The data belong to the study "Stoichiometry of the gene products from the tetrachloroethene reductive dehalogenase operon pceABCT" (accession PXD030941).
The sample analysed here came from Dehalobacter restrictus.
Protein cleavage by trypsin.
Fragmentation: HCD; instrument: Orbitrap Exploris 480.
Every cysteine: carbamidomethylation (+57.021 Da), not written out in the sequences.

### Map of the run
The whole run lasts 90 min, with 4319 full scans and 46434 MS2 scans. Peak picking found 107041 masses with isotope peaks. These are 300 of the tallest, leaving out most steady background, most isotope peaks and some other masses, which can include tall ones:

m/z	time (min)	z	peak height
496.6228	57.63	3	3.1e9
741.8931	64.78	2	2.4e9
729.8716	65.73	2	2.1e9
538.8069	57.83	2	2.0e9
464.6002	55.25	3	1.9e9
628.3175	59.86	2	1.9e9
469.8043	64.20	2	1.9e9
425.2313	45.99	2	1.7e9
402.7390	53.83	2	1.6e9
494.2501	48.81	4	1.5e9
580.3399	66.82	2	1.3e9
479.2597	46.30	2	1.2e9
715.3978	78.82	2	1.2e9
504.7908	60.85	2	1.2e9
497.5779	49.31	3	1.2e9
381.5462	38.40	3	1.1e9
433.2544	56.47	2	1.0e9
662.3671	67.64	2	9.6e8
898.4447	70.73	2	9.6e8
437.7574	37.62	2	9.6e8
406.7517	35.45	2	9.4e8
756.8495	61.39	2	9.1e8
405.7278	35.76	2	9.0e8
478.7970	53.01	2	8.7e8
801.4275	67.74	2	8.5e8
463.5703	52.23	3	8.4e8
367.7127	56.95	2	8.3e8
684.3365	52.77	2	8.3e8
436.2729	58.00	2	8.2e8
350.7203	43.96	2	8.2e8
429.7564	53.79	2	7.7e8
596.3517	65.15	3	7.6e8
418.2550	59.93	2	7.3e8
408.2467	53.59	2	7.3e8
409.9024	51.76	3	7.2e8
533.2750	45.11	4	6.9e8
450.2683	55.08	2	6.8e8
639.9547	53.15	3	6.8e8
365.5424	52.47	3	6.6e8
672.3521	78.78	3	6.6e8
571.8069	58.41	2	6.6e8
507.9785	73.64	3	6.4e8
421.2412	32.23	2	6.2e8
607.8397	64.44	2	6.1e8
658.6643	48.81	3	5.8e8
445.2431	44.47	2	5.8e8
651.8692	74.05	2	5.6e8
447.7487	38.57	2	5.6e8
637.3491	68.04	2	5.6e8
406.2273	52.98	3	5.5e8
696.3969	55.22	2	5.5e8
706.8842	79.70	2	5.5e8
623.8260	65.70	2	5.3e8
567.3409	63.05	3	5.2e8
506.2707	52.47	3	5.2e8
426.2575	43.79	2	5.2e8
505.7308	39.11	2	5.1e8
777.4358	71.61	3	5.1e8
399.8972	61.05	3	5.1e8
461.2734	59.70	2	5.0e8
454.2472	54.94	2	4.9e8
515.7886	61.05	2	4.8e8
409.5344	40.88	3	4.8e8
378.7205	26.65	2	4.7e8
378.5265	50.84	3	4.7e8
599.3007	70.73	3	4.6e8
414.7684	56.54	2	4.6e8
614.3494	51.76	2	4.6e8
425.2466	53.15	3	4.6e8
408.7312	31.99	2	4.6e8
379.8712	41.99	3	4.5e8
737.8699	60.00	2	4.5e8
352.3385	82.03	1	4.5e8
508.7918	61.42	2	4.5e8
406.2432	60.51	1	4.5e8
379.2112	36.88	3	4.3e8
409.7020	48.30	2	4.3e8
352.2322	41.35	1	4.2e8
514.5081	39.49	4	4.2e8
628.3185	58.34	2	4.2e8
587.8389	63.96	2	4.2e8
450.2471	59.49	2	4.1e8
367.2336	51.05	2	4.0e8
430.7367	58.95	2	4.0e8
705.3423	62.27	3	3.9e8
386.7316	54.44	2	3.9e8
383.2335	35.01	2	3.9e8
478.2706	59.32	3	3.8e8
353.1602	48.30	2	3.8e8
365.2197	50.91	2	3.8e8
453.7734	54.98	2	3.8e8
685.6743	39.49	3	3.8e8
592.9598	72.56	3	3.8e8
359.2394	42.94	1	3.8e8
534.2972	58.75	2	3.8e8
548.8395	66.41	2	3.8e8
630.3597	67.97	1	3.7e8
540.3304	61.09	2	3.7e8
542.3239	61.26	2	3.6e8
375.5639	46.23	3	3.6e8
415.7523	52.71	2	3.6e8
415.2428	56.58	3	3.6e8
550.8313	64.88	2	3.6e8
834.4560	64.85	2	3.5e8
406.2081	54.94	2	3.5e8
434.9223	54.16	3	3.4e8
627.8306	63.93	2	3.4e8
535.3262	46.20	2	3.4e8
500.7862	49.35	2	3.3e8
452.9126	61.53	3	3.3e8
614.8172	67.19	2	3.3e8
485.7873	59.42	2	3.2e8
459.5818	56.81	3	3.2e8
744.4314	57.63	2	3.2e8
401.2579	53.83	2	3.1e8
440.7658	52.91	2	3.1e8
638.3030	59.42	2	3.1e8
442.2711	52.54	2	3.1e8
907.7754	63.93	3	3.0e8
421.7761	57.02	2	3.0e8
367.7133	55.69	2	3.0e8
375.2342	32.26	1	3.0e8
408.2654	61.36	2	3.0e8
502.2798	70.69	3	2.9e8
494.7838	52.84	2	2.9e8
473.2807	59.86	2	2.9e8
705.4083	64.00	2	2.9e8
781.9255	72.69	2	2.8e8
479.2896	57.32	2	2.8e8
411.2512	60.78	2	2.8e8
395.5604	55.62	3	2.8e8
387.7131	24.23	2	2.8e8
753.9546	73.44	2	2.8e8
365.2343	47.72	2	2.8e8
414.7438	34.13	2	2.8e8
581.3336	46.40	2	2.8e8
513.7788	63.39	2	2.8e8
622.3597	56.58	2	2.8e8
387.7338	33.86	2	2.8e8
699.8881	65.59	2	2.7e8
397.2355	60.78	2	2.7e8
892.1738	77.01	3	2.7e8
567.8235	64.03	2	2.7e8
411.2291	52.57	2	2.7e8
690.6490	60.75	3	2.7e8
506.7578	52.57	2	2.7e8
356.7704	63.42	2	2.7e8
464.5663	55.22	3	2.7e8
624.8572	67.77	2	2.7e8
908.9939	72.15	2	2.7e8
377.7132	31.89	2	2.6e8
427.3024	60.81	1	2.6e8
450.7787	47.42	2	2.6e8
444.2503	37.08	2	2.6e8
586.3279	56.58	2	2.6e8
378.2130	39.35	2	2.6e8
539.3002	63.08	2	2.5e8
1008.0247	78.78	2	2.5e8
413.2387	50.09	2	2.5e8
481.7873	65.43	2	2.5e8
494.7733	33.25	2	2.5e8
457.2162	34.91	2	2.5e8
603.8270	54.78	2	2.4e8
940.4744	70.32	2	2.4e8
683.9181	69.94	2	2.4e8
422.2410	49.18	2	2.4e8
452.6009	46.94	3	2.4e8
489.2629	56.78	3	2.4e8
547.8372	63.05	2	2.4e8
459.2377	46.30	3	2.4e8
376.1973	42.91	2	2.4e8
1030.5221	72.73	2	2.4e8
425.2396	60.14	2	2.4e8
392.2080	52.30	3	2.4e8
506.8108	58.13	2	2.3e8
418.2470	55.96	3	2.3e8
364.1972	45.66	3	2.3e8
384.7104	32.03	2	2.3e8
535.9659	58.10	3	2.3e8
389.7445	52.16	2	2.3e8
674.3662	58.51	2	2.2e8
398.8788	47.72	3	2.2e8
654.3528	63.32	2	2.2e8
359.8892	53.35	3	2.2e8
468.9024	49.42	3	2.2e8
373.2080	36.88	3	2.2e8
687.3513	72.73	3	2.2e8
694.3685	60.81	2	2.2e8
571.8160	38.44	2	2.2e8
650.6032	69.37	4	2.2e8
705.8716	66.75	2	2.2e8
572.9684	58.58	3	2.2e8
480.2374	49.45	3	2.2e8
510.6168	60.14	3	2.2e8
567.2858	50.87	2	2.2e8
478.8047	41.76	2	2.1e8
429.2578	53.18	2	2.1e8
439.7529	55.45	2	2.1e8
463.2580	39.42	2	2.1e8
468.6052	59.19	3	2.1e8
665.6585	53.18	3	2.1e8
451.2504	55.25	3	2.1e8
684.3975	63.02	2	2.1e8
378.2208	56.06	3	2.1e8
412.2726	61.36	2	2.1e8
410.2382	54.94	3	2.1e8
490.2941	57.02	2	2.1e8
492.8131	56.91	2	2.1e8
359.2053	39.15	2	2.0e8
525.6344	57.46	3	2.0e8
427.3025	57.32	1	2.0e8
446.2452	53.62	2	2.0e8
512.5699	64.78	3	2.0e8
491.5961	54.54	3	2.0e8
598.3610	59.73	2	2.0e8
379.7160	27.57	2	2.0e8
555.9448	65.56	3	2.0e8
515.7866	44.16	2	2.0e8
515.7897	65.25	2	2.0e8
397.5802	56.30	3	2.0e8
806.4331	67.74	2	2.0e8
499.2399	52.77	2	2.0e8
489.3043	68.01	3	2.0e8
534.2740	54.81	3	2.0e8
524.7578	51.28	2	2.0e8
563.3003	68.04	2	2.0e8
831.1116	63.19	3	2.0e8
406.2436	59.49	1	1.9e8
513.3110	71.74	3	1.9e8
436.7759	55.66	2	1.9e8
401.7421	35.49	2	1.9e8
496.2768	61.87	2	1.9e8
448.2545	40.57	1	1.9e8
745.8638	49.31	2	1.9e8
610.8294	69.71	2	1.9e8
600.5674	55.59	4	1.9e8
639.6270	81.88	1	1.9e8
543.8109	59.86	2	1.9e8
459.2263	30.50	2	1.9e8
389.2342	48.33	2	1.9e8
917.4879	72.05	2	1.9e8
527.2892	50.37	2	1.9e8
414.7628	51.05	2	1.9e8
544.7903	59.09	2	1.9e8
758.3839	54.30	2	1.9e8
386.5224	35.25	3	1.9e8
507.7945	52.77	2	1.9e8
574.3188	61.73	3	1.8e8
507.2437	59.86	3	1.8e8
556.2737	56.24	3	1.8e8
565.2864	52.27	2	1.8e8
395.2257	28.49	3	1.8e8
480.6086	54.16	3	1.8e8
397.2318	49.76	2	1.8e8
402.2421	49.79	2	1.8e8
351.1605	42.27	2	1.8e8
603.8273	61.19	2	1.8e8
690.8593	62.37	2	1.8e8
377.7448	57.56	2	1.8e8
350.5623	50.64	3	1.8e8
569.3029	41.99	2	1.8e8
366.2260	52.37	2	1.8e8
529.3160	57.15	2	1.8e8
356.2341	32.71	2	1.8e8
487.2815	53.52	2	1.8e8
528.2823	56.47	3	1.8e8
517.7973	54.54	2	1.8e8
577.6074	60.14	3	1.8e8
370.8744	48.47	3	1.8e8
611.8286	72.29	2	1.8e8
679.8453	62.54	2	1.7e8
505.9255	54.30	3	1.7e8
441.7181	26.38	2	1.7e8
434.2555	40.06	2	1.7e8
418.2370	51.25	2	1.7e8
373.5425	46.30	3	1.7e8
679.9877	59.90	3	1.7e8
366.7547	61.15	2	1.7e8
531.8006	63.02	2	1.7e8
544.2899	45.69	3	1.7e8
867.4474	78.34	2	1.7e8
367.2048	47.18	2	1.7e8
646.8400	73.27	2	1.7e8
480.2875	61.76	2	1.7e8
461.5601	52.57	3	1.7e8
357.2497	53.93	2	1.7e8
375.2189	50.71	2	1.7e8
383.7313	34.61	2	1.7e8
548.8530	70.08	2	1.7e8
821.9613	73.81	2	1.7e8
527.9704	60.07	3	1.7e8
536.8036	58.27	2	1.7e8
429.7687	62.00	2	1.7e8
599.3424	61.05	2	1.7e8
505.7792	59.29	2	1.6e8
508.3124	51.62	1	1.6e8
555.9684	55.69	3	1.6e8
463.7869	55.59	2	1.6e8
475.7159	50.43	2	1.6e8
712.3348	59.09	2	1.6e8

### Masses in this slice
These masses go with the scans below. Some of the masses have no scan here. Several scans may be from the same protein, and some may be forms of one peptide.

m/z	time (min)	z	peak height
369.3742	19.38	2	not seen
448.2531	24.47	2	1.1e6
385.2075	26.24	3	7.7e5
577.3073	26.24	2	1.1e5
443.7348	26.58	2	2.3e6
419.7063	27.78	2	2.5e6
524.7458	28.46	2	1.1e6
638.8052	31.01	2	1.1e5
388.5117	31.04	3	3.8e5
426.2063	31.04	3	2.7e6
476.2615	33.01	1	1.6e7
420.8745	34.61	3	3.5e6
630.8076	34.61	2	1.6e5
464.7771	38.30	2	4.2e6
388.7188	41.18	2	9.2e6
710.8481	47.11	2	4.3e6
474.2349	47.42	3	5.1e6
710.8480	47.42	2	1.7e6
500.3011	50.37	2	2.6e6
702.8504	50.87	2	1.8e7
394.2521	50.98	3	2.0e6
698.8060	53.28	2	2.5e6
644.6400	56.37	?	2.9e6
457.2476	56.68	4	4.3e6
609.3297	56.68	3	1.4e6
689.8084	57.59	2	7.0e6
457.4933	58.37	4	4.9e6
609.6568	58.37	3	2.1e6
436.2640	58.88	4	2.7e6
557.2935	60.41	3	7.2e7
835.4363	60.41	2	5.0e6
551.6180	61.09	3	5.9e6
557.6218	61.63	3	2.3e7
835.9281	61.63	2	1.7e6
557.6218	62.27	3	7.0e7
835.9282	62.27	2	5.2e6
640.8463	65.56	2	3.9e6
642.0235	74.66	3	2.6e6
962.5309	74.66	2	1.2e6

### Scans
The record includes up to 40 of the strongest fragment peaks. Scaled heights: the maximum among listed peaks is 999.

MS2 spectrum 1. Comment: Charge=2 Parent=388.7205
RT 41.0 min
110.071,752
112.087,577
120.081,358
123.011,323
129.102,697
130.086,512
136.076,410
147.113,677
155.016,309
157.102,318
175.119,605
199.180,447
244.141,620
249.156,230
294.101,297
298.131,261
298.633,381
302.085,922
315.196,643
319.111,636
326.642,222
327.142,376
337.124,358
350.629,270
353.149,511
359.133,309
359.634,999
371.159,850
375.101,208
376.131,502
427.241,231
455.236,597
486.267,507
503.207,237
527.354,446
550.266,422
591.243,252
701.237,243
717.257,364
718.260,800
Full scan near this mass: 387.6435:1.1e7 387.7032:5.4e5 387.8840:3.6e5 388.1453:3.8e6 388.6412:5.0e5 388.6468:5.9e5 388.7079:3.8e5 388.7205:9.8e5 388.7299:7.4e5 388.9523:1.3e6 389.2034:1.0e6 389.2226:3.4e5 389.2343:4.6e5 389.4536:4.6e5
Assigned peaks:
147.113  y1
550.266  y5
486.267  b4
129.102  y1-H2O
130.086  y1-NH3
199.180  a2
Match: LIMQSGK
Reliability: toss-up
Close rivals: none
Protein: Flavin reductase (GQ588_09340, A0A857DJ42), if the peptide is right

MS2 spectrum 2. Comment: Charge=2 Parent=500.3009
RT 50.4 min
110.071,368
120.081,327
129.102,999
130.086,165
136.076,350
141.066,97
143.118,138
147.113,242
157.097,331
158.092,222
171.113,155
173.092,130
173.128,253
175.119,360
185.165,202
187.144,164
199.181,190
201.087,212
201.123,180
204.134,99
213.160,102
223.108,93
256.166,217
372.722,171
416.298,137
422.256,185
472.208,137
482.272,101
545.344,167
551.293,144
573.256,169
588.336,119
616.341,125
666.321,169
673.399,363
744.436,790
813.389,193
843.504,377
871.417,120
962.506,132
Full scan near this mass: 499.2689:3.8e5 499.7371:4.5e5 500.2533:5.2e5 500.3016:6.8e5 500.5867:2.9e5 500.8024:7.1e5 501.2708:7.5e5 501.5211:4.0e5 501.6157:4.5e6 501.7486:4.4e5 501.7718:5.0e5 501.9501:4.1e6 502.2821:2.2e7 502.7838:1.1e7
Assigned peaks:
147.113  y1
416.298  y3
545.344  y4
673.399  y5
744.436  y6
372.722  y6++
843.504  y7
422.256  y7++
157.097  b2
256.166  b3
130.086  y1-NH3
129.102  a2
143.118  int VA-CO
171.113  int VA
Match: GVVAQEIRK
Reliability: near certain
Close rivals: none

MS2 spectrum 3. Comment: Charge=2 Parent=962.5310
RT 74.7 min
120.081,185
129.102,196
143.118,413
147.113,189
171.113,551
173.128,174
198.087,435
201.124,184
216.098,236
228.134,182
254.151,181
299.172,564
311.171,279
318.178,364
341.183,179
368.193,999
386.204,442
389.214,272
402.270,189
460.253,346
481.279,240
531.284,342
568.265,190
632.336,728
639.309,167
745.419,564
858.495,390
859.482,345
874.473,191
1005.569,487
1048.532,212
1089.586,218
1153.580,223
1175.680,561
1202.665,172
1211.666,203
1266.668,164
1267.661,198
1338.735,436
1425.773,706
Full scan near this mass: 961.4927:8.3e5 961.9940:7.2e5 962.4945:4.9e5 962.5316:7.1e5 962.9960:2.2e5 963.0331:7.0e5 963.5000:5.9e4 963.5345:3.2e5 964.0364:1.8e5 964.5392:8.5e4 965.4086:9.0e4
Assigned peaks:
147.113  y1
318.178  y3
389.214  y4
460.253  y5
531.284  y6
632.336  y7
745.419  y8
1005.569  y10
1175.680  y12
1338.735  y13
1425.773  y14
171.113  b2
299.172  b3
386.204  b4
129.102  y1-H2O
368.193  b4-H2O
481.279  b5-H2O
143.118  a2
173.128  int SI-CO
198.087  int QS-H2O
201.124  int SI
216.098  int QS
228.134  int VQ
120.081  imm(F)
Match: AVQSISYGLFIITAAANGK
Reliability: near certain
Close rivals: none
Protein: Flavin reductase (GQ588_09340, A0A857DJ42)

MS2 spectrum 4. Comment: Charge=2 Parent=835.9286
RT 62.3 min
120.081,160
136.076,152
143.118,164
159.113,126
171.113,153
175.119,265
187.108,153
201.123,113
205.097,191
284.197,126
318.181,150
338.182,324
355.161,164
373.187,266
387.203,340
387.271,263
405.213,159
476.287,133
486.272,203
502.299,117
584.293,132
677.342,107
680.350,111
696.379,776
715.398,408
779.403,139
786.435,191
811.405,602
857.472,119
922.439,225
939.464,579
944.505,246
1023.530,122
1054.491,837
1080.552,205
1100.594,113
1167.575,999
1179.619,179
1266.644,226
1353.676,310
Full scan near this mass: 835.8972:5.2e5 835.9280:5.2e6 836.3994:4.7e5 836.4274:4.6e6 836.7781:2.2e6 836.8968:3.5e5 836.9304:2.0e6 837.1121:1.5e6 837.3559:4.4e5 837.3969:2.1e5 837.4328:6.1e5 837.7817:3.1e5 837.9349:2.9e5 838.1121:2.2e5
Assigned peaks:
175.119  y1
387.271  y3
502.299  y4
696.379  y6
811.405  y7
939.464  y8
1054.491  y9
1167.575  y10
584.293  y10++
1266.644  y11
1353.676  y12
677.342  y12++
205.097  b2
318.181  b3
405.213  b4
922.439  y8-NH3
387.203  b4-H2O
486.272  b5-H2O
143.118  int GI-CO
159.113  int SV-CO
171.113  int GI
187.108  int SV
201.123  int IS
120.081  imm(F)
Match: FGISVLDQN[+0.9840]GHDLVR
Reliability: near certain
Close rivals: none
Protein: Flavin reductase (GQ588_09340, A0A857DJ42)

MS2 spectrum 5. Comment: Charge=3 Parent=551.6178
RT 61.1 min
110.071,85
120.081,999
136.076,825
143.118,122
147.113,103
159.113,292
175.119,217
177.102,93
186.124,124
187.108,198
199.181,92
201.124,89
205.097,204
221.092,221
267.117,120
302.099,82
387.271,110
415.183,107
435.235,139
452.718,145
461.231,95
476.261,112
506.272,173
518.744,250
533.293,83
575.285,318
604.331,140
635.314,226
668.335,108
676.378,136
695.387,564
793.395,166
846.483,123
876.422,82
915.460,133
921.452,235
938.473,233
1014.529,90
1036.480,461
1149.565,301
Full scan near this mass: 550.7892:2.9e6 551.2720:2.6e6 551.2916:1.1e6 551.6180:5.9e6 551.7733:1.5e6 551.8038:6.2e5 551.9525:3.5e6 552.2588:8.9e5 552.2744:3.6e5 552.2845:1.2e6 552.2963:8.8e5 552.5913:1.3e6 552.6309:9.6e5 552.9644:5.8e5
Compared with scan 4, this peptide measures about 18.01 Da lighter. Shared peaks include that scan's b2, y1 and y3. Shifted by that mass, divided by the ion's charge: scan 4's y7 to 793.395, y8 to 921.452, y9 to 1036.480, y10 to 1149.565, y10++ to 575.285.
Assigned peaks:
175.119  y1
387.271  y3
793.395  y7
921.452  y8
461.231  y8++
1036.480  y9
518.744  y9++
1149.565  y10
575.285  y10++
668.335  y12++
205.097  b2
452.718  y8-NH3++
177.102  a2
159.113  int SV-CO
187.108  int SV
201.124  int IS
110.071  imm(H)
120.081  imm(F)
Match: FGISVLDQN[-17.0265]GHDLVR
Reliability: likely
Close rivals: none
Protein: Flavin reductase (GQ588_09340, A0A857DJ42), if the peptide is right

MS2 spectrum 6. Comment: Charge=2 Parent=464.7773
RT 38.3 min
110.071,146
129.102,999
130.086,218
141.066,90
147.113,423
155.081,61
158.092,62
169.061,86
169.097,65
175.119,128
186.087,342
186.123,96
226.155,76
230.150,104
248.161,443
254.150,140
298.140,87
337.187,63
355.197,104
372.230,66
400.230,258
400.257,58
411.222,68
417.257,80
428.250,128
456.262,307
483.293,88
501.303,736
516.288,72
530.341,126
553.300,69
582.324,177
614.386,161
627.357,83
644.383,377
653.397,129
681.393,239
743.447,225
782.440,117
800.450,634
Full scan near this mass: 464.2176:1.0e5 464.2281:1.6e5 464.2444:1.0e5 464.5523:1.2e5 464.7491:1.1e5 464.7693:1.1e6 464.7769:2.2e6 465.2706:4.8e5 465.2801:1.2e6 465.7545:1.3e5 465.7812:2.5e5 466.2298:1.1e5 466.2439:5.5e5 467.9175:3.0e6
Assigned peaks:
147.113  y1
248.161  y2
501.303  y5
614.386  y6
800.450  y8
186.123  b2
428.250  b4
582.324  b6
681.393  b7
782.440  b8
129.102  y1-H2O
130.086  y1-NH3
230.150  y2-H2O
483.293  y5-H2O
169.097  b2-NH3
298.140  b3-NH3
411.222  b4-NH3
254.150  b5-H2O++
400.257  a4
653.397  a7
456.262  precursor-NH3++
155.081  int PG
355.197  int PGVT
Match: KGELPGVTK
Reliability: near certain
Close rivals: none
Protein: Small ribosomal subunit protein uS14 (rpsZ, A0A857DHE9)

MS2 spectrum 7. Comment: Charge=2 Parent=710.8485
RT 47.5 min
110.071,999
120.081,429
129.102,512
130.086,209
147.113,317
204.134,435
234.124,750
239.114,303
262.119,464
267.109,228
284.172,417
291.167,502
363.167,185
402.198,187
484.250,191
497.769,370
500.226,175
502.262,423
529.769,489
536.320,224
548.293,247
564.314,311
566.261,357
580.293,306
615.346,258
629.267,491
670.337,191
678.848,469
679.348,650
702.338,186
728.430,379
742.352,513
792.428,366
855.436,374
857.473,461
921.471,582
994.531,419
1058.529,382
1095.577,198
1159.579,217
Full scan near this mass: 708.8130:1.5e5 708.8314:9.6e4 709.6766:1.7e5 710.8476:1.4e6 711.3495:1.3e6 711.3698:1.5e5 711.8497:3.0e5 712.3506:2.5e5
Assigned peaks:
147.113  y1
204.134  y2
291.167  y3
566.261  y5
679.348  y6
792.428  y7
921.471  y8
1058.529  y9
529.769  y9++
1159.579  y10
580.293  y10++
262.119  b2
363.167  b3
500.226  b4
629.267  b5
742.352  b6
855.436  b7
129.102  y1-H2O
130.086  y1-NH3
402.198  y4-NH3
502.262  y5-CH4SO
615.346  y6-CH4SO
728.430  y7-CH4SO
857.473  y8-CH4SO
994.531  y9-CH4SO
497.769  y9-CH4SO++
1095.577  y10-CH4SO
548.293  y10-CH4SO++
234.124  a2
678.848  precursor-CH4SO++
702.338  precursor-NH3++
239.114  int TH
267.109  int HE
110.071  imm(H)
120.081  imm(F)
Match: NFTHELIM[+15.9949]QSGK
Reliability: near certain
Close rivals: none
Protein: Flavin reductase (GQ588_09340, A0A857DJ42)

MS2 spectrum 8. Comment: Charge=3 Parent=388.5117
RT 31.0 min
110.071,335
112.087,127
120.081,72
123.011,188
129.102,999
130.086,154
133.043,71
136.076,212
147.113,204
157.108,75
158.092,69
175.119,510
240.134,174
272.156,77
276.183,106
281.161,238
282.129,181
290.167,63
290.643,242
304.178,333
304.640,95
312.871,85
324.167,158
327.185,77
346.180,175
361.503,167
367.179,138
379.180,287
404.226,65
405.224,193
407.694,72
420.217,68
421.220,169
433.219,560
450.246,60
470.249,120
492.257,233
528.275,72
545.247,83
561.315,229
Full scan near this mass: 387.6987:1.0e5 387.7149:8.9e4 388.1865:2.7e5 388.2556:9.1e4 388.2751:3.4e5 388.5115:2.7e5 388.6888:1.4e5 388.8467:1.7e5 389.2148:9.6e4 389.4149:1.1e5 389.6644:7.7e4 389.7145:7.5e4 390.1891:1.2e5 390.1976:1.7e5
Assigned peaks:
175.119  y1
304.640  b5++
157.108  y1-H2O
158.092  y1-NH3
421.220  y3-CH4SO
492.257  y4-CH4SO
133.043  a1
367.179  precursor-CH4SO+++
110.071  imm(H)
112.087  imm(R-NH3)
136.076  imm(Y)
Match: CGRPHAYM[+15.9949]R
Reliability: long shot
Close rivals: none
Protein: Small ribosomal subunit protein uS14 (rpsZ, A0A857DHE9), if the peptide is right

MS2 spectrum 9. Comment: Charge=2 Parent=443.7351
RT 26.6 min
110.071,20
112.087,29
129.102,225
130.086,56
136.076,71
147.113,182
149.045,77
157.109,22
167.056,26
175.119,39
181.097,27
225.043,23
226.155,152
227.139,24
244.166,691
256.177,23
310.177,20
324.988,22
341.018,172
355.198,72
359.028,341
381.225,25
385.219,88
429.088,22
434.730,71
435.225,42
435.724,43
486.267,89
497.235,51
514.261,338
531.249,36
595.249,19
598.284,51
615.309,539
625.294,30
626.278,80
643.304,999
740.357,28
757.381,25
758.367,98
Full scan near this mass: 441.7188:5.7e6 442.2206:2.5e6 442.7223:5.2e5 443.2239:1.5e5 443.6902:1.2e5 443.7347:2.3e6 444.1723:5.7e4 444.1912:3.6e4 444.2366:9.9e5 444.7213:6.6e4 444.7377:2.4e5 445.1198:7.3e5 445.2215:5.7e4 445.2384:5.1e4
Assigned peaks:
147.113  y1
244.166  y2
256.177  b2
385.219  b3
514.261  b4
643.304  b5
740.357  b6
129.102  y1-H2O
130.086  y1-NH3
226.155  y2-H2O
227.139  y2-NH3
355.198  y3-H2O
497.235  b4-NH3
625.294  b5-H2O
626.278  b5-NH3
486.267  a4
615.309  a5
434.730  precursor-H2O++
435.225  precursor-NH3++
112.087  imm(R-NH3)
435.724  precursor-NH3++ 13C
Match: RVEEEPK
Reliability: near certain
Close rivals: none
Protein: Flavin reductase (GQ588_09340, A0A857DJ42)

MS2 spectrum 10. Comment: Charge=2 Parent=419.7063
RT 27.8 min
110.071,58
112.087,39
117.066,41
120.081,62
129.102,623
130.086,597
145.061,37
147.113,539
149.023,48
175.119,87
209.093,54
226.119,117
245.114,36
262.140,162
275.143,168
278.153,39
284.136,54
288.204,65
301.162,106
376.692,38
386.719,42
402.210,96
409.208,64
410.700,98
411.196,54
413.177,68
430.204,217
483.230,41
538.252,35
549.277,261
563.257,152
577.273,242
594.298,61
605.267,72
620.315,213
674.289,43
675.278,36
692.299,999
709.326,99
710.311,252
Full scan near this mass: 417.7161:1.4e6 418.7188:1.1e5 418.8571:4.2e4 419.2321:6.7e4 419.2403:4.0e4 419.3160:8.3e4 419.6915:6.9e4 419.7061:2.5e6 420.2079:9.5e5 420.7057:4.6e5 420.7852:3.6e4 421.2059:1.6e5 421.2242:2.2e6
Assigned peaks:
147.113  y1
262.140  y2
409.208  y3
538.252  y4
145.061  b2
301.162  b3
430.204  b4
577.273  b5
692.299  b6
129.102  y1-H2O
130.086  y1-NH3
245.114  y2-NH3
284.136  b3-NH3
413.177  b4-NH3
674.289  b6-H2O
675.278  b6-NH3
117.066  a2
402.210  a4
549.277  a5
410.700  precursor-H2O++
411.196  precursor-NH3++
112.087  imm(R-NH3)
120.081  imm(F)
Match: SGREFDK
Reliability: near certain
Close rivals: none
Protein: Flavin reductase (GQ588_09340, A0A857DJ42)

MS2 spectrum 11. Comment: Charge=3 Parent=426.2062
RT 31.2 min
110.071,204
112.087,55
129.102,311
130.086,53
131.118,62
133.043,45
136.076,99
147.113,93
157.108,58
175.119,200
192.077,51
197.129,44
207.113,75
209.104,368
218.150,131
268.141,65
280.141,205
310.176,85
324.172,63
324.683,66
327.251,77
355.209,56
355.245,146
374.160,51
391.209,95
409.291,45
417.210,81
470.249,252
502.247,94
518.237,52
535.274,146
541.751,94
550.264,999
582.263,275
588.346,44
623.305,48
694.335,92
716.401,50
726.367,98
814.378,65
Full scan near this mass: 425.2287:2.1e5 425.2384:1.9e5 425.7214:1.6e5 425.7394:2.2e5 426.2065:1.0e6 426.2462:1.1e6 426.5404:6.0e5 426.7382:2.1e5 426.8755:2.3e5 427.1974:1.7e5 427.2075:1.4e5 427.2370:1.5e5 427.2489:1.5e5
Assigned peaks:
175.119  y1
502.247  y8++
582.263  y9++
157.108  y1-H2O
726.367  y6-CH4SO
470.249  y8-CH4SO++
550.264  y9-CH4SO++
110.071  imm(H)
112.087  imm(R-NH3)
133.043  imm(C(cam))
136.076  imm(Y)
Match: ICGRPHAYM[+15.9949]R
Reliability: very likely
Close rivals: none
Protein: Small ribosomal subunit protein uS14 (rpsZ, A0A857DHE9)

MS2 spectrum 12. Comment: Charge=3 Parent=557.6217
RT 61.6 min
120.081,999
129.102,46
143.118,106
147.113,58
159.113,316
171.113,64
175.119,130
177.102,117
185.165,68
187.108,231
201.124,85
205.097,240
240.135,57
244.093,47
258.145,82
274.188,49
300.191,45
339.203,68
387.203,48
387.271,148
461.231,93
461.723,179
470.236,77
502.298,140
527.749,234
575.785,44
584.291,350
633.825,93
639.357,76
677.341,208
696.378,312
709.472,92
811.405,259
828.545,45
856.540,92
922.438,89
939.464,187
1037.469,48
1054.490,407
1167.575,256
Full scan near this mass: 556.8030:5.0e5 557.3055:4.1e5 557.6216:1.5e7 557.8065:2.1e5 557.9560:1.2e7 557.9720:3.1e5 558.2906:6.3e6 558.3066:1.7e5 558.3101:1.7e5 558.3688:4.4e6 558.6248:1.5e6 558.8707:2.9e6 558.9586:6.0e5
The same neutral mass as scan 4, in a different charge state. Shared peaks include that scan's y4, y6, y7, y8, y9, y10, y10++ and y12++.
Assigned peaks:
175.119  y1
274.188  y2
387.271  y3
502.298  y4
639.357  y5
696.378  y6
811.405  y7
939.464  y8
470.236  y8++
1054.490  y9
527.749  y9++
1167.575  y10
584.291  y10++
633.825  y11++
677.341  y12++
205.097  b2
922.438  y8-NH3
461.231  y8-H2O++
461.723  y8-NH3++
1037.469  y9-NH3
387.203  b4-H2O
177.102  a2
143.118  int GI-CO
159.113  int SV-CO
171.113  int GI
187.108  int SV
201.124  int IS
240.135  int GIS-H2O
244.093  int DQ
258.145  int GIS
300.191  int ISV
120.081  imm(F)
Match: FGISVLDQN[+0.9840]GHDLVR
Reliability: near certain
Close rivals: none
Protein: Flavin reductase (GQ588_09340, A0A857DJ42)

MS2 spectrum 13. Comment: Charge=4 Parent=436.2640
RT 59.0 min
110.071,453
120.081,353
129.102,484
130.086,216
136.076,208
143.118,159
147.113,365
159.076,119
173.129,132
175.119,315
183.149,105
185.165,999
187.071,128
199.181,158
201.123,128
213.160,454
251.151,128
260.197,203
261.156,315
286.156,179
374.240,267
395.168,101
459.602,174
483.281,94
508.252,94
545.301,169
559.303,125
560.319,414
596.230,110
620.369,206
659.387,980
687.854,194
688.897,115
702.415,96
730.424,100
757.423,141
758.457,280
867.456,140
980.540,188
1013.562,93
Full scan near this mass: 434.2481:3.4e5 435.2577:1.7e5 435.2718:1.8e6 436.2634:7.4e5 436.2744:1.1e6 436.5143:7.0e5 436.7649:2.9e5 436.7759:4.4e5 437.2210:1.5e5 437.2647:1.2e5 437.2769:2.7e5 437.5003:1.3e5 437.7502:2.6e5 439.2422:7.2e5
Assigned peaks: none made
Match: unassigned

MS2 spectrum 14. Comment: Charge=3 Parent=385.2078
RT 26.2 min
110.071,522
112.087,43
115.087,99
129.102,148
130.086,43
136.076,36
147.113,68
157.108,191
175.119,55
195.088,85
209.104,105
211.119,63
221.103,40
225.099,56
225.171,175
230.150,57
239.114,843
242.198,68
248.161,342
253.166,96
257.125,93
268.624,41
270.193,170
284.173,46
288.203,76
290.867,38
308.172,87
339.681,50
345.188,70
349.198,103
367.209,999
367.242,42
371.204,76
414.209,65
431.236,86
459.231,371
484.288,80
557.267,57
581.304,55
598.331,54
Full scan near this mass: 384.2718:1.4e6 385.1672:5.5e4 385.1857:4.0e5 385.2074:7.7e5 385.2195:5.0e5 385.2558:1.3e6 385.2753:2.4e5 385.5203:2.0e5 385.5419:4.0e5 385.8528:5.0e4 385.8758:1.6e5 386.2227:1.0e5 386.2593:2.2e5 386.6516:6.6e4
Assigned peaks:
147.113  y1
284.173  y2
371.204  y3
484.288  y4
598.331  y5
345.188  b3
459.231  b4
129.102  y1-H2O
130.086  y1-NH3
581.304  y5-NH3
339.681  y6-NH3++
431.236  a4
110.071  imm(H)
112.087  imm(R-NH3)
Match: RTSNPNISHK
Reliability: near certain
Close rivals: none
Protein: NYN domain-containing protein (GQ588_07890, A0A857DJL6)

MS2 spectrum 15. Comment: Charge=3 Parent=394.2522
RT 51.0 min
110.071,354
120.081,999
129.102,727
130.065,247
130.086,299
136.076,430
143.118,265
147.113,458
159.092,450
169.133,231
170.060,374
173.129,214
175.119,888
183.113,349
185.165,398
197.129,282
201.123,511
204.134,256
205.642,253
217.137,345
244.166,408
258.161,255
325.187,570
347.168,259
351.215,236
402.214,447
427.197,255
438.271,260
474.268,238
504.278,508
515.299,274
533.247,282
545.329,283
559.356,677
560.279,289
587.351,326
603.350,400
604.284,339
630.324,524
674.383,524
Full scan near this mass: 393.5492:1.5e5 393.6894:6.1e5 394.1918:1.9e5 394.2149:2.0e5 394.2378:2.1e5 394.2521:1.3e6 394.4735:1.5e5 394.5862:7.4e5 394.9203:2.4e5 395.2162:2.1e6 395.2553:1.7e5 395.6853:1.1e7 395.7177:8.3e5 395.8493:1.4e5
Assigned peaks:
147.113  y1
559.356  y5
197.129  b2
325.187  b3
438.271  b4
129.102  y1-H2O
130.086  y1-NH3
169.133  a2
Match: PVQIAIGINKK
Reliability: near certain
Close rivals: none
Protein: Flavin reductase (GQ588_09340, A0A857DJ42)

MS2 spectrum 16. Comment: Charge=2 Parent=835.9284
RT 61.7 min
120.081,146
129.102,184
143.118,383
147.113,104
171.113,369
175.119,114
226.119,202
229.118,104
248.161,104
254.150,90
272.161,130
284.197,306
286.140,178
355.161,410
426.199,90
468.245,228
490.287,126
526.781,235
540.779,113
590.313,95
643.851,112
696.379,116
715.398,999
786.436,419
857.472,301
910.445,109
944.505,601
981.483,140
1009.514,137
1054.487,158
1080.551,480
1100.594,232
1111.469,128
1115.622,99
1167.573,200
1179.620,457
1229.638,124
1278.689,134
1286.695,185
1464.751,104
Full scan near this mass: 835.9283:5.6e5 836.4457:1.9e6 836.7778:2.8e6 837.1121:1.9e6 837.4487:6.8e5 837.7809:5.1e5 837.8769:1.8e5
Same precursor as scan 4. Shared peaks include scan 4's y1, y6, y9 and y10.
Assigned peaks:
175.119  y1
696.379  y6
1054.487  y9
1167.573  y10
120.081  imm(F)
Match: FGISVLDQN[+0.9840]GHDLVR
Reliability: toss-up
Close rivals: none
Protein: Flavin reductase (GQ588_09340, A0A857DJ42), if the peptide is right

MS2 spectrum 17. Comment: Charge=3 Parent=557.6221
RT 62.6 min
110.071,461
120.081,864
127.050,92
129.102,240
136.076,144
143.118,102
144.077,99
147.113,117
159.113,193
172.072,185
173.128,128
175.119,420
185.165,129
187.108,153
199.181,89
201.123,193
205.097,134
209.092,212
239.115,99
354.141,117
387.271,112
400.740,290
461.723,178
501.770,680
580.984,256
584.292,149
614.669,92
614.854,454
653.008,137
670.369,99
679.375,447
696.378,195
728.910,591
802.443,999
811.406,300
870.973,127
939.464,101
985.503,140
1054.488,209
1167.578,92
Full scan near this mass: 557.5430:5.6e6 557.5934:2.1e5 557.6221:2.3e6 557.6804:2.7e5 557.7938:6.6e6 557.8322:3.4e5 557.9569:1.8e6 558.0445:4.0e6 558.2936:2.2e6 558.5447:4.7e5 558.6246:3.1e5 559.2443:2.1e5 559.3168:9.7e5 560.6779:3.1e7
The same precursor as scan 12. The peaks in common include scan 12's y1, y3, y6, y7, y8, y9, y10 and y10++.
Assigned peaks:
175.119  y1
387.271  y3
696.378  y6
811.406  y7
939.464  y8
1054.488  y9
1167.578  y10
584.292  y10++
205.097  b2
461.723  y8-NH3++
110.071  imm(H)
120.081  imm(F)
Match: FGISVLDQN[+0.9840]GHDLVR
Reliability: near certain
Close rivals: none
Protein: Flavin reductase (GQ588_09340, A0A857DJ42)

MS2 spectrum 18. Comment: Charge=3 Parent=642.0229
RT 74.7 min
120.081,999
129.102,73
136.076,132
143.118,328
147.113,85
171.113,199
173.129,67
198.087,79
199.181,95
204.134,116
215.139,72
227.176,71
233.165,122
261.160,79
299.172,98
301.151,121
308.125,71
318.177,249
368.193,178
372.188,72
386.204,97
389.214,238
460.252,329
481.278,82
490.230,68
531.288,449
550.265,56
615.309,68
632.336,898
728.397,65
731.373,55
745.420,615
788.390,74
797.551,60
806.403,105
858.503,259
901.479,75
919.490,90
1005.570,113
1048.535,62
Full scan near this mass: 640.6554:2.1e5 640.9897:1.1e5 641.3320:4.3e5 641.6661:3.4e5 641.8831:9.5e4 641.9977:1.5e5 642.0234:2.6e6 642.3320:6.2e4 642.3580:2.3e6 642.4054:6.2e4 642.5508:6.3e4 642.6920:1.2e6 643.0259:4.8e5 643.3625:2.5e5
The same neutral mass as scan 3, at another charge and at about the same time. The peaks in common include that scan's y1, y3, y4, y5, y6, y7, y8 and y10.
Assigned peaks:
147.113  y1
204.134  y2
318.177  y3
389.214  y4
460.252  y5
531.288  y6
632.336  y7
745.420  y8
858.503  y9
1005.570  y10
171.113  b2
299.172  b3
386.204  b4
806.403  b8
919.490  b9
129.102  y1-H2O
301.151  y3-NH3
372.188  y4-NH3
615.309  y7-NH3
728.397  y8-NH3
368.193  b4-H2O
481.278  b5-H2O
731.373  b7-H2O
788.390  b8-H2O
901.479  b9-H2O
143.118  a2
199.181  int II-CO
215.139  int IT
227.176  int II
233.165  int LF-CO
261.160  int LF
308.125  int SYG
120.081  imm(F)
136.076  imm(Y)
Match: AVQSISYGLFIITAAANGK
Reliability: near certain
Close rivals: none
Protein: Flavin reductase (GQ588_09340, A0A857DJ42)

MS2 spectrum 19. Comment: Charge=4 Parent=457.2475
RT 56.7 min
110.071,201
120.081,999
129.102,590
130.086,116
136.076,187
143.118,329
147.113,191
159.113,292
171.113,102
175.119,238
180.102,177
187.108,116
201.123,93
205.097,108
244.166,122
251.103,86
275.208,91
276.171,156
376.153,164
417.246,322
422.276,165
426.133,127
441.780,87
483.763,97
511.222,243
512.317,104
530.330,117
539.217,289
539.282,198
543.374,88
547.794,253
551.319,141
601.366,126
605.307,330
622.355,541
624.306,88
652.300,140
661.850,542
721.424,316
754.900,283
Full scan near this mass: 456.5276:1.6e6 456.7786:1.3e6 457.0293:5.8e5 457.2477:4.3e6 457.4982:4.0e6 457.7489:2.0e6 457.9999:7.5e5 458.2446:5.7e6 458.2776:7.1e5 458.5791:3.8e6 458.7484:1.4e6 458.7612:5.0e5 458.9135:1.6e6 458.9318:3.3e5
Relative to scan 17, this peptide measures about 155.12 Da heavier. Recurring here: scan 17's b2 and y1. Moved by the same mass, divided by the ion's charge: that scan's y10++ to 661.850 (y11++ here).
Assigned peaks:
175.119  y1
543.374  y4
483.763  y8++
547.794  y9++
605.307  y10++
661.850  y11++
754.900  y13++
205.097  b2
539.282  y9-NH3++
110.071  imm(H)
120.081  imm(F)
Match: FGISVLDQNGHDLVRR
Reliability: near certain
Close rivals: none
Protein: Flavin reductase (GQ588_09340, A0A857DJ42)
Probable second peptide in the scan: LM[+15.9949]DYIVAEFKK [z=3] - y1 147.113, y2 275.208, b3 376.153, y3 422.276, b4 539.217, y4 551.319, y5 622.355, b5 652.300, y6 721.424

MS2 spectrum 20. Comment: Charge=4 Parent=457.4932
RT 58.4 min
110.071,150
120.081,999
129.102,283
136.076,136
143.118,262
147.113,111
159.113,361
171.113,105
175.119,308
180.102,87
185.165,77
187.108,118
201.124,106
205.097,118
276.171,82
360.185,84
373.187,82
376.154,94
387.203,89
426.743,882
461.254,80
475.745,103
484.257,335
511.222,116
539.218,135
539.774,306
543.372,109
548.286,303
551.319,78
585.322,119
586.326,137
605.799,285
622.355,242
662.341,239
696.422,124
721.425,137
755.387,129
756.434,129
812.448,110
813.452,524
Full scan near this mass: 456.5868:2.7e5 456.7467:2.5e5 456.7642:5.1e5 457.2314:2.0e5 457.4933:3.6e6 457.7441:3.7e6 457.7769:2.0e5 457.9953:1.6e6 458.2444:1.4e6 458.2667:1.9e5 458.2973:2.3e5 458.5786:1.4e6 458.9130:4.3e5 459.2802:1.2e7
Compared with scan 19, the neutral mass is about 0.98 Da heavier. Recurring here: scan 19's b2, y1 and y4. Shifted by that mass, divided by the ion's charge: scan 19's y8++ to 484.257, y9++ to 548.286, y10++ to 605.799, y11++ to 662.341, y13++ to 755.387.
Assigned peaks:
175.119  y1
543.372  y4
426.743  y7++
484.257  y8++
548.286  y9++
605.799  y10++
662.341  y11++
755.387  y13++
205.097  b2
475.745  y8-NH3++
539.774  y9-NH3++
387.203  b4-H2O
143.118  int GI-CO
159.113  int SV-CO
171.113  int GI
187.108  int SV
201.124  int IS
110.071  imm(H)
120.081  imm(F)
Match: FGISVLDQN[+0.9840]GHDLVRR
Reliability: near certain
Close rivals: none
Protein: Flavin reductase (GQ588_09340, A0A857DJ42)

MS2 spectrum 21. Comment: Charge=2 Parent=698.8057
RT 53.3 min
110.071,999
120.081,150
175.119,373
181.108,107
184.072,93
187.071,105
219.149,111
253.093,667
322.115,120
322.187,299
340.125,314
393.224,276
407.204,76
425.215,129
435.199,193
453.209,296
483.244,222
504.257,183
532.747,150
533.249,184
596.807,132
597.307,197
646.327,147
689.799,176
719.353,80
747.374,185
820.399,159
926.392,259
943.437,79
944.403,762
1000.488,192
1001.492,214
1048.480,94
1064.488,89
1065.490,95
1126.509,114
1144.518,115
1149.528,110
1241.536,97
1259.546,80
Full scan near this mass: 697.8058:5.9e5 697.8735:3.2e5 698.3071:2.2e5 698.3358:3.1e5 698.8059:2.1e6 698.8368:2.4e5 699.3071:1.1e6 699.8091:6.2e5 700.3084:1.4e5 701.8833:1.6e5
Assigned peaks:
175.119  y1
322.187  y2
719.353  y5
820.399  y6
1064.488  y8
532.747  y8++
1000.488  y8-CH4SO
184.072  b3-H2O
120.081  imm(F)
533.249  y8++ 13C
1001.492  y8-CH4SO 13C
1065.490  y8 13C
Match: GSGEPM[+15.9949]TYAYFR selected as M+2
Reliability: likely
Close rivals: none
Protein: Flavin reductase (GQ588_09340, A0A857DJ42), if the peptide is right

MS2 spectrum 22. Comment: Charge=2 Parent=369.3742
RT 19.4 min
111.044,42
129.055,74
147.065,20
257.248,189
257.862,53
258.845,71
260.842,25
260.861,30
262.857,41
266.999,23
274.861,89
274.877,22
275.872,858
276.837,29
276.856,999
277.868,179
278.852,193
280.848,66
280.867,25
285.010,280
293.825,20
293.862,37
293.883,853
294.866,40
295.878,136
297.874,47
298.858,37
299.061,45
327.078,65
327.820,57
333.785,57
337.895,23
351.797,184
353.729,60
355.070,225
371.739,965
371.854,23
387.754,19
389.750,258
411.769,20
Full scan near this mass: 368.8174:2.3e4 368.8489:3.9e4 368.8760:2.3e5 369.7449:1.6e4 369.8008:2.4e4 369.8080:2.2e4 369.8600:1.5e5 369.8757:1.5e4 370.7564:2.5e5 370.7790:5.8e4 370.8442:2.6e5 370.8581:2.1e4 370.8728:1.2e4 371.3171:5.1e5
Assigned peaks: none made
Match: unassigned

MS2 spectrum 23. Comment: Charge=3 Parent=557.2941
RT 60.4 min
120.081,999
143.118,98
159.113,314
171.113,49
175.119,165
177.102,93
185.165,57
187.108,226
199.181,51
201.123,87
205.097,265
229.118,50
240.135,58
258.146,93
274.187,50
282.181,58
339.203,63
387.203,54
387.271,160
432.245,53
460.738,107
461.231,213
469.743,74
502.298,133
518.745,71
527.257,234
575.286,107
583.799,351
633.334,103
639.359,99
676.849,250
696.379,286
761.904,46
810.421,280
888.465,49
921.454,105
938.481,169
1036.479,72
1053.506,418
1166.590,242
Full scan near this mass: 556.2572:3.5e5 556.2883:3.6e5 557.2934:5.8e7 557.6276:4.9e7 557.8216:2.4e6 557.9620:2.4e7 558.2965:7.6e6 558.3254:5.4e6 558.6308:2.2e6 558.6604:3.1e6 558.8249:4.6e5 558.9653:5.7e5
Against scan 4, this peptide measures about 0.98 Da lighter. Recurring here: that scan's b2, y1, y3, y4 and y6. Shifted by that mass, divided by the ion's charge: that scan's y7 to 810.421, y8 to 938.481, y9 to 1053.506, y10 to 1166.590, y10++ to 583.799.
Assigned peaks:
175.119  y1
274.187  y2
387.271  y3
502.298  y4
639.359  y5
696.379  y6
810.421  y7
938.481  y8
469.743  y8++
1053.506  y9
527.257  y9++
1166.590  y10
583.799  y10++
633.334  y11++
676.849  y12++
761.904  y14++
205.097  b2
921.454  y8-NH3
460.738  y8-H2O++
461.231  y8-NH3++
1036.479  y9-NH3
518.745  y9-NH3++
575.286  y10-NH3++
387.203  b4-H2O
177.102  a2
143.118  int GI-CO
159.113  int SV-CO
171.113  int GI
187.108  int SV
201.123  int IS
229.118  int LD
240.135  int GIS-H2O
258.146  int GIS
120.081  imm(F)
Match: FGISVLDQNGHDLVR
Reliability: near certain
Close rivals: none
Protein: Flavin reductase (GQ588_09340, A0A857DJ42)

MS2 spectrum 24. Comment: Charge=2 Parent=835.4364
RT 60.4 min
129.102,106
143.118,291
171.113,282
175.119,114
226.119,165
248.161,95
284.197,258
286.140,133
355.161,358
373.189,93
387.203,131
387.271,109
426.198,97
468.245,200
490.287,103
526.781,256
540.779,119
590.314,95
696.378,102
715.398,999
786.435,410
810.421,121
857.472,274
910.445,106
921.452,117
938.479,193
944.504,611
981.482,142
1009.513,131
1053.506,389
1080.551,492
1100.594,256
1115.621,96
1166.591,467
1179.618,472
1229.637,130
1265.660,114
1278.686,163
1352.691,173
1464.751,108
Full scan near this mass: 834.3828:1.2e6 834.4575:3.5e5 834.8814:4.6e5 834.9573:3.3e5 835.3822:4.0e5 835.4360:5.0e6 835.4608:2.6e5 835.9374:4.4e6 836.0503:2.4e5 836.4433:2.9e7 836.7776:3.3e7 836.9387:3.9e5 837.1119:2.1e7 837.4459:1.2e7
Same neutral mass as scan 23, at another charge and at about the same time. Shared peaks include scan 23's y1, y3, y6, y7, y8, y9 and y10.
Assigned peaks:
175.119  y1
387.271  y3
696.378  y6
810.421  y7
938.479  y8
1053.506  y9
1166.591  y10
1265.660  y11
1352.691  y12
921.452  y8-NH3
387.203  b4-H2O
Match: FGISVLDQNGHDLVR
Reliability: near certain
Close rivals: none
Protein: Flavin reductase (GQ588_09340, A0A857DJ42)

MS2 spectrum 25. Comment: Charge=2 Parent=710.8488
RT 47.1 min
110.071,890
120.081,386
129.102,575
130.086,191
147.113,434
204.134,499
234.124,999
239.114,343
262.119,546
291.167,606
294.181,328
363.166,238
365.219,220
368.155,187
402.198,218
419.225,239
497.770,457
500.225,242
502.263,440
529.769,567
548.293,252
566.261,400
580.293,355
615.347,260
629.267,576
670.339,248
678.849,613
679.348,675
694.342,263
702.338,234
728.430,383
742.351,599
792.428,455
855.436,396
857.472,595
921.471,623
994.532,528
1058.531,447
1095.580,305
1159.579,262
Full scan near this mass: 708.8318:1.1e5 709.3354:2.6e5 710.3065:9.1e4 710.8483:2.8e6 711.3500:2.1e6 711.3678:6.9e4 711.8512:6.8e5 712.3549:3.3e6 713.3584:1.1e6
The same precursor as scan 7 and at about the same time. Recurring here: scan 7's y5, y6, y7, y8, y9, y9++, y10 and y10++.
Assigned peaks:
147.113  y1
204.134  y2
291.167  y3
419.225  y4
566.261  y5
679.348  y6
792.428  y7
921.471  y8
1058.531  y9
529.769  y9++
1159.579  y10
580.293  y10++
262.119  b2
363.166  b3
500.225  b4
629.267  b5
742.351  b6
855.436  b7
129.102  y1-H2O
130.086  y1-NH3
402.198  y4-NH3
502.263  y5-CH4SO
615.347  y6-CH4SO
728.430  y7-CH4SO
857.472  y8-CH4SO
994.532  y9-CH4SO
497.770  y9-CH4SO++
1095.580  y10-CH4SO
548.293  y10-CH4SO++
234.124  a2
678.849  precursor-CH4SO++
702.338  precursor-NH3++
239.114  int TH
368.155  int THE
110.071  imm(H)
120.081  imm(F)
Match: NFTHELIM[+15.9949]QSGK
Reliability: near certain
Close rivals: none
Protein: Flavin reductase (GQ588_09340, A0A857DJ42)

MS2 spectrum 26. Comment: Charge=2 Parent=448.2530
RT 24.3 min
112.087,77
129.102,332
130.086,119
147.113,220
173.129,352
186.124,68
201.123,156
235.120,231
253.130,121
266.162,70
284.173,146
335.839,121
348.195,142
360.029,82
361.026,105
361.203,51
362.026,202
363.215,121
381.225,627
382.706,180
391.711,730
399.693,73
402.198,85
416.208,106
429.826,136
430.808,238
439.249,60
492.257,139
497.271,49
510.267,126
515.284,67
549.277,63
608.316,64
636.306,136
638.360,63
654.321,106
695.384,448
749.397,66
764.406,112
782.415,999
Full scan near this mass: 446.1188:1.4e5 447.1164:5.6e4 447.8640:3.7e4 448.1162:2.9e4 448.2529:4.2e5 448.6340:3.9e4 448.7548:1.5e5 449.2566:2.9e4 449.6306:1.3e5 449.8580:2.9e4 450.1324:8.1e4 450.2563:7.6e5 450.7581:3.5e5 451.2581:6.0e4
Assigned peaks:
147.113  y1
284.173  y2
381.225  y3
510.267  y4
638.360  y5
695.384  y6
348.195  y6++
782.415  y7
391.711  y7++
201.123  b2
515.284  b5
749.397  b7
129.102  y1-H2O
130.086  y1-NH3
266.162  y2-H2O
363.215  y3-H2O
492.257  y4-H2O
764.406  y7-H2O
382.706  y7-H2O++
497.271  b5-H2O
173.129  a2
439.249  precursor-H2O++
186.124  int GK
235.120  int PH
402.198  int SGKE
Match: ISGKEPHK
Reliability: toss-up
Close rivals: LSGKEPHK (toss-up)
The sequence fits with Ile and with Leu.

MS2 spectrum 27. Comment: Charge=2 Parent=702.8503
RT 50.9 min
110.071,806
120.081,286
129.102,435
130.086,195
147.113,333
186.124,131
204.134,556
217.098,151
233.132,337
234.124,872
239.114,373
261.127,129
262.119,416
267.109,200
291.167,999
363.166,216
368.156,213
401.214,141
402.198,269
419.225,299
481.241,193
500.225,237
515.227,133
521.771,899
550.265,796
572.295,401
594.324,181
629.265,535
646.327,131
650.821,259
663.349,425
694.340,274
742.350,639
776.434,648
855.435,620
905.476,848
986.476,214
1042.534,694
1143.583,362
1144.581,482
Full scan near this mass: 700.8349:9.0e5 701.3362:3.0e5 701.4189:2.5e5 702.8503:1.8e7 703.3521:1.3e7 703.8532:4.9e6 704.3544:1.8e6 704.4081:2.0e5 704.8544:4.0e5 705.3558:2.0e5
Relative to scan 7, the neutral mass is about 16.00 Da lighter. The peaks in common include scan 7's b3, b4, b5, b6, b7, y1, y2 and y3. Shifted by that mass: scan 7's y5 to 550.265, y6 to 663.349, y7 to 776.434, y8 to 905.476, y9 to 1042.534.
Assigned peaks:
147.113  y1
204.134  y2
291.167  y3
419.225  y4
550.265  y5
663.349  y6
776.434  y7
905.476  y8
1042.534  y9
521.771  y9++
1143.583  y10
572.295  y10++
262.119  b2
363.166  b3
500.225  b4
629.265  b5
742.350  b6
855.435  b7
986.476  b8
129.102  y1-H2O
130.086  y1-NH3
186.124  y2-H2O
401.214  y4-H2O
402.198  y4-NH3
646.327  y6-NH3
234.124  a2
694.340  precursor-NH3++
239.114  int TH
267.109  int HE
368.156  int THE
481.241  int THEL
515.227  int FTHE
110.071  imm(H)
120.081  imm(F)
1144.581  y10 13C
Match: NFTHELIMQSGK
Reliability: near certain
Close rivals: none
Protein: Flavin reductase (GQ588_09340, A0A857DJ42)

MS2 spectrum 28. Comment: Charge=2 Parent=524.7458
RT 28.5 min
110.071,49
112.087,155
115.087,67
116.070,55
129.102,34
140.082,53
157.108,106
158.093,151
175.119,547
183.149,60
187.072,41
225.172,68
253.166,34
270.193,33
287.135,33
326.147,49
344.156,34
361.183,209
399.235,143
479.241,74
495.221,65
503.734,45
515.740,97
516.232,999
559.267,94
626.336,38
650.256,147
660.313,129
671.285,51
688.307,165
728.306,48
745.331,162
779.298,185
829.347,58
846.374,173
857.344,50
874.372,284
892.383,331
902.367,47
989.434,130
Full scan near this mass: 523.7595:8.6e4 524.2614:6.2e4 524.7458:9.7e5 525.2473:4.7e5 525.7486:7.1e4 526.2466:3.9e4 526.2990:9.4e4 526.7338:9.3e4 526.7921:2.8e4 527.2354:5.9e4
Assigned peaks: none made
Match: none found

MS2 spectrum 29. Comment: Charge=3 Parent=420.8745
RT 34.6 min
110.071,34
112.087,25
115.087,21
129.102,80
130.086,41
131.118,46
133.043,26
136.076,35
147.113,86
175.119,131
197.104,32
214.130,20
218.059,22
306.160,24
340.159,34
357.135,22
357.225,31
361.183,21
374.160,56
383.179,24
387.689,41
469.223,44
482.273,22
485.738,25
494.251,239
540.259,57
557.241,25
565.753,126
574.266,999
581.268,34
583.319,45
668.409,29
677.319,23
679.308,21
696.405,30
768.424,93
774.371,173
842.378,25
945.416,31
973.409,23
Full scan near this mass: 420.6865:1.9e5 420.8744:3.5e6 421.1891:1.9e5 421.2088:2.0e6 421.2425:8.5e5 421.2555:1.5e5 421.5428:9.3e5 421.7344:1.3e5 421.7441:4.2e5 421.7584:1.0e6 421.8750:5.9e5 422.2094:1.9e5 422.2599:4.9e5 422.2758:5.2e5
Compared with scan 11, this peptide measures about 16.00 Da lighter. Shared peaks include that scan's y1. Shifted by that mass, divided by the ion's charge: that scan's y8++ to 494.251, y9++ to 574.266.
Assigned peaks:
175.119  y1
306.160  y2
469.223  y3
540.259  y4
677.319  y5
774.371  y6
387.689  y6++
494.251  y8++
574.266  y9++
383.179  y9+++
361.183  b6++
485.738  y8-NH3++
565.753  y9-NH3++
214.130  int GR
218.059  int CG
374.160  int CGR
110.071  imm(H)
112.087  imm(R-NH3)
133.043  imm(C(cam))
136.076  imm(Y)
Match: ICGRPHAYMR
Reliability: near certain
Close rivals: none
Protein: Small ribosomal subunit protein uS14 (rpsZ, A0A857DHE9)

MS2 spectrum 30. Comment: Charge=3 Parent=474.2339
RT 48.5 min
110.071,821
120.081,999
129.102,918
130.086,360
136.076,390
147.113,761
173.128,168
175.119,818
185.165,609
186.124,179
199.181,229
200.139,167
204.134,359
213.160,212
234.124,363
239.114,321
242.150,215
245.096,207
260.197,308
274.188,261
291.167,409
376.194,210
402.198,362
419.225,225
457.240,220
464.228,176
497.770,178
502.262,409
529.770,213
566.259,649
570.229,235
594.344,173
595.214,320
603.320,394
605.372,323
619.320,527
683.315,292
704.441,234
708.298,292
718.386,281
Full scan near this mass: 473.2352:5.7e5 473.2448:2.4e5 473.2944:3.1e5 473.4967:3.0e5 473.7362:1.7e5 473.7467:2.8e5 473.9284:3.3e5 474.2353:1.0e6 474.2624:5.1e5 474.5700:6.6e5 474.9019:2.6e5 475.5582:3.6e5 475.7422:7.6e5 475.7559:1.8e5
Same neutral mass as scan 7, in a different charge state. Shared peaks include that scan's y1, y2, y3, y5 and y9++.
Assigned peaks:
147.113  y1
204.134  y2
291.167  y3
419.225  y4
566.259  y5
529.770  y9++
129.102  y1-H2O
130.086  y1-NH3
186.124  y2-H2O
402.198  y4-NH3
502.262  y5-CH4SO
497.770  y9-CH4SO++
245.096  b2-NH3
234.124  a2
110.071  imm(H)
120.081  imm(F)
Match: NFTHELIM[+15.9949]QSGK
Reliability: near certain
Close rivals: none
Protein: Flavin reductase (GQ588_09340, A0A857DJ42)

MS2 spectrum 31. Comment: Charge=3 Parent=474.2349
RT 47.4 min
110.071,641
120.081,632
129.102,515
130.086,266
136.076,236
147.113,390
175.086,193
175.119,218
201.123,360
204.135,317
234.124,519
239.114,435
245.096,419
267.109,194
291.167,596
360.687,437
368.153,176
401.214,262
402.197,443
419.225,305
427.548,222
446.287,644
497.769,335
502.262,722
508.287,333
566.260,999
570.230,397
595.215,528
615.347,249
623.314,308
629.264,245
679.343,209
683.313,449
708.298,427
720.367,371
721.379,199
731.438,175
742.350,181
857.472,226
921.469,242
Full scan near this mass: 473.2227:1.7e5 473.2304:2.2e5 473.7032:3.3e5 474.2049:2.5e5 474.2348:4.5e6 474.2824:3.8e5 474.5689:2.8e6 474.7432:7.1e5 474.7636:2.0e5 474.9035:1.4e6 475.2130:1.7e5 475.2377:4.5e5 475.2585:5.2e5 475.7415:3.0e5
The same neutral mass as scan 25, at another charge and at about the same time. Recurring here: scan 25's b6, y1, y2, y3, y4, y5, y6 and y8.
Assigned peaks:
147.113  y1
204.135  y2
291.167  y3
419.225  y4
566.260  y5
679.343  y6
921.469  y8
629.264  b5
742.350  b6
129.102  y1-H2O
130.086  y1-NH3
401.214  y4-H2O
402.197  y4-NH3
502.262  y5-CH4SO
615.347  y6-CH4SO
857.472  y8-CH4SO
234.124  a2
239.114  int TH
267.109  int HE
368.153  int THE
110.071  imm(H)
120.081  imm(F)
Match: NFTHELIM[+15.9949]QSGK
Reliability: near certain
Close rivals: none
Protein: Flavin reductase (GQ588_09340, A0A857DJ42)

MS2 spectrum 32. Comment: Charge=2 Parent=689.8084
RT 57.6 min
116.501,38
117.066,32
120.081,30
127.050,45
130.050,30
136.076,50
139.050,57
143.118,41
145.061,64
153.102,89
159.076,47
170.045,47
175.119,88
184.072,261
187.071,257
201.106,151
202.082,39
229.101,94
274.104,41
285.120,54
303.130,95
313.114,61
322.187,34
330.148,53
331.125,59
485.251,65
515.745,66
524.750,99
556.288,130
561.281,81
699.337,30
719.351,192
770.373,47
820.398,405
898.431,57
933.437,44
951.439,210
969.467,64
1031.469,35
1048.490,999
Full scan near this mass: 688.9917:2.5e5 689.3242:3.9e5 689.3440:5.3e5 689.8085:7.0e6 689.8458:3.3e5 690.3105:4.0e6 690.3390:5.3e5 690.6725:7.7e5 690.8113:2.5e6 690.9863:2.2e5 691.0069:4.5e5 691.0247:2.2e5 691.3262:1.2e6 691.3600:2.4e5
Assigned peaks:
175.119  y1
322.187  y2
485.251  y3
556.288  y4
719.351  y5
820.398  y6
951.439  y7
1048.490  y8
524.750  y8++
145.061  b2
202.082  b3
331.125  b4
933.437  y7-H2O
1031.469  y8-NH3
515.745  y8-H2O++
127.050  b2-H2O
184.072  b3-H2O
313.114  b4-H2O
117.066  a2
303.130  a4
159.076  int GE-CO
187.071  int GE
201.106  int PM-CO
229.101  int PM
274.104  int SGE
330.148  int PMT
120.081  imm(F)
136.076  imm(Y)
Match: GSGEPMTYAYFR
Reliability: near certain
Close rivals: none
Protein: Flavin reductase (GQ588_09340, A0A857DJ42)

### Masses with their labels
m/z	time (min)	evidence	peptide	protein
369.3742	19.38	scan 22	unassigned	-
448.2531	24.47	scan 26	ISGKEPHK (I or L uncertain)	-
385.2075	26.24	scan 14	RTSNPNISHK	NYN domain-containing protein (A0A857DJL6)
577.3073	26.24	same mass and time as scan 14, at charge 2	RTSNPNISHK	NYN domain-containing protein (A0A857DJL6)
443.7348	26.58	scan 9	RVEEEPK	Flavin reductase (A0A857DJ42)
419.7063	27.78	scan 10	SGREFDK	Flavin reductase (A0A857DJ42)
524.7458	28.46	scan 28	unassigned	-
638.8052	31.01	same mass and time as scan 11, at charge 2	ICGRPHAYM[+15.9949]R	rpsZ
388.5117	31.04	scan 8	CGRPHAYM[+15.9949]R (only a guess)	rpsZ, if the peptide is right
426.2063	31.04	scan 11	ICGRPHAYM[+15.9949]R	rpsZ
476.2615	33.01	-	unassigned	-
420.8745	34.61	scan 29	ICGRPHAYMR	rpsZ
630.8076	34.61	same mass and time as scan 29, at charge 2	ICGRPHAYMR	rpsZ
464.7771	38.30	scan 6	KGELPGVTK	rpsZ
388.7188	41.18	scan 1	LIMQSGK (only a guess)	Flavin reductase (A0A857DJ42), if the peptide is right
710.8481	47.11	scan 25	NFTHELIM[+15.9949]QSGK	Flavin reductase (A0A857DJ42)
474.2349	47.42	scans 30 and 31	NFTHELIM[+15.9949]QSGK	Flavin reductase (A0A857DJ42)
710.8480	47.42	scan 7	NFTHELIM[+15.9949]QSGK	Flavin reductase (A0A857DJ42)
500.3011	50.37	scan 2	GVVAQEIRK	-
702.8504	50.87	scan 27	NFTHELIMQSGK	Flavin reductase (A0A857DJ42)
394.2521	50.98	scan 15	PVQIAIGINKK	Flavin reductase (A0A857DJ42)
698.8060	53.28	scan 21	GSGEPM[+15.9949]TYAYFR selected as M+2 (uncertain)	Flavin reductase (A0A857DJ42), if the peptide is right
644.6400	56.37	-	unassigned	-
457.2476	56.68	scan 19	FGISVLDQNGHDLVRR	Flavin reductase (A0A857DJ42)
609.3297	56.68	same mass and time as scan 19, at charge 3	FGISVLDQNGHDLVRR	Flavin reductase (A0A857DJ42)
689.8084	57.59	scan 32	GSGEPMTYAYFR	Flavin reductase (A0A857DJ42)
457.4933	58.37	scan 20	FGISVLDQN[+0.9840]GHDLVRR	Flavin reductase (A0A857DJ42)
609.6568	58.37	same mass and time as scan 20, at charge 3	FGISVLDQN[+0.9840]GHDLVRR	Flavin reductase (A0A857DJ42)
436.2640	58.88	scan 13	unassigned	-
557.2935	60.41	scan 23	FGISVLDQNGHDLVR	Flavin reductase (A0A857DJ42)
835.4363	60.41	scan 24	FGISVLDQNGHDLVR	Flavin reductase (A0A857DJ42)
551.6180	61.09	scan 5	FGISVLDQN[-17.0265]GHDLVR (uncertain)	Flavin reductase (A0A857DJ42), if the peptide is right
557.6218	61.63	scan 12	FGISVLDQN[+0.9840]GHDLVR	Flavin reductase (A0A857DJ42)
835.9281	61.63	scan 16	FGISVLDQN[+0.9840]GHDLVR (uncertain)	Flavin reductase (A0A857DJ42), if the peptide is right
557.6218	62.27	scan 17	FGISVLDQN[+0.9840]GHDLVR	Flavin reductase (A0A857DJ42)
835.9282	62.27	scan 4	FGISVLDQN[+0.9840]GHDLVR	Flavin reductase (A0A857DJ42)
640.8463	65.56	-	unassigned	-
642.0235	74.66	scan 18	AVQSISYGLFIITAAANGK	Flavin reductase (A0A857DJ42)
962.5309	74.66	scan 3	AVQSISYGLFIITAAANGK	Flavin reductase (A0A857DJ42)

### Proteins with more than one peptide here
- Scans 3, 4, 7, 9, 10, 12, 15, 17, 18, 19, 20, 23, 24, 25, 27, 30, 31 and 32: 8 peptides of Flavin reductase (GQ588_09340, A0A857DJ42). These scans cover residues 33-39, 73-91, 107-145, 150-156 and 206-217 of its 220 residues. Scans 1, 5, 16 and 21 may belong here too.
- Scans 6, 11 and 29: 2 peptides of Small ribosomal subunit protein uS14 (rpsZ, A0A857DHE9). These scans cover residues 24-33 and 48-56 of its 59 residues. Scan 8 may belong here too.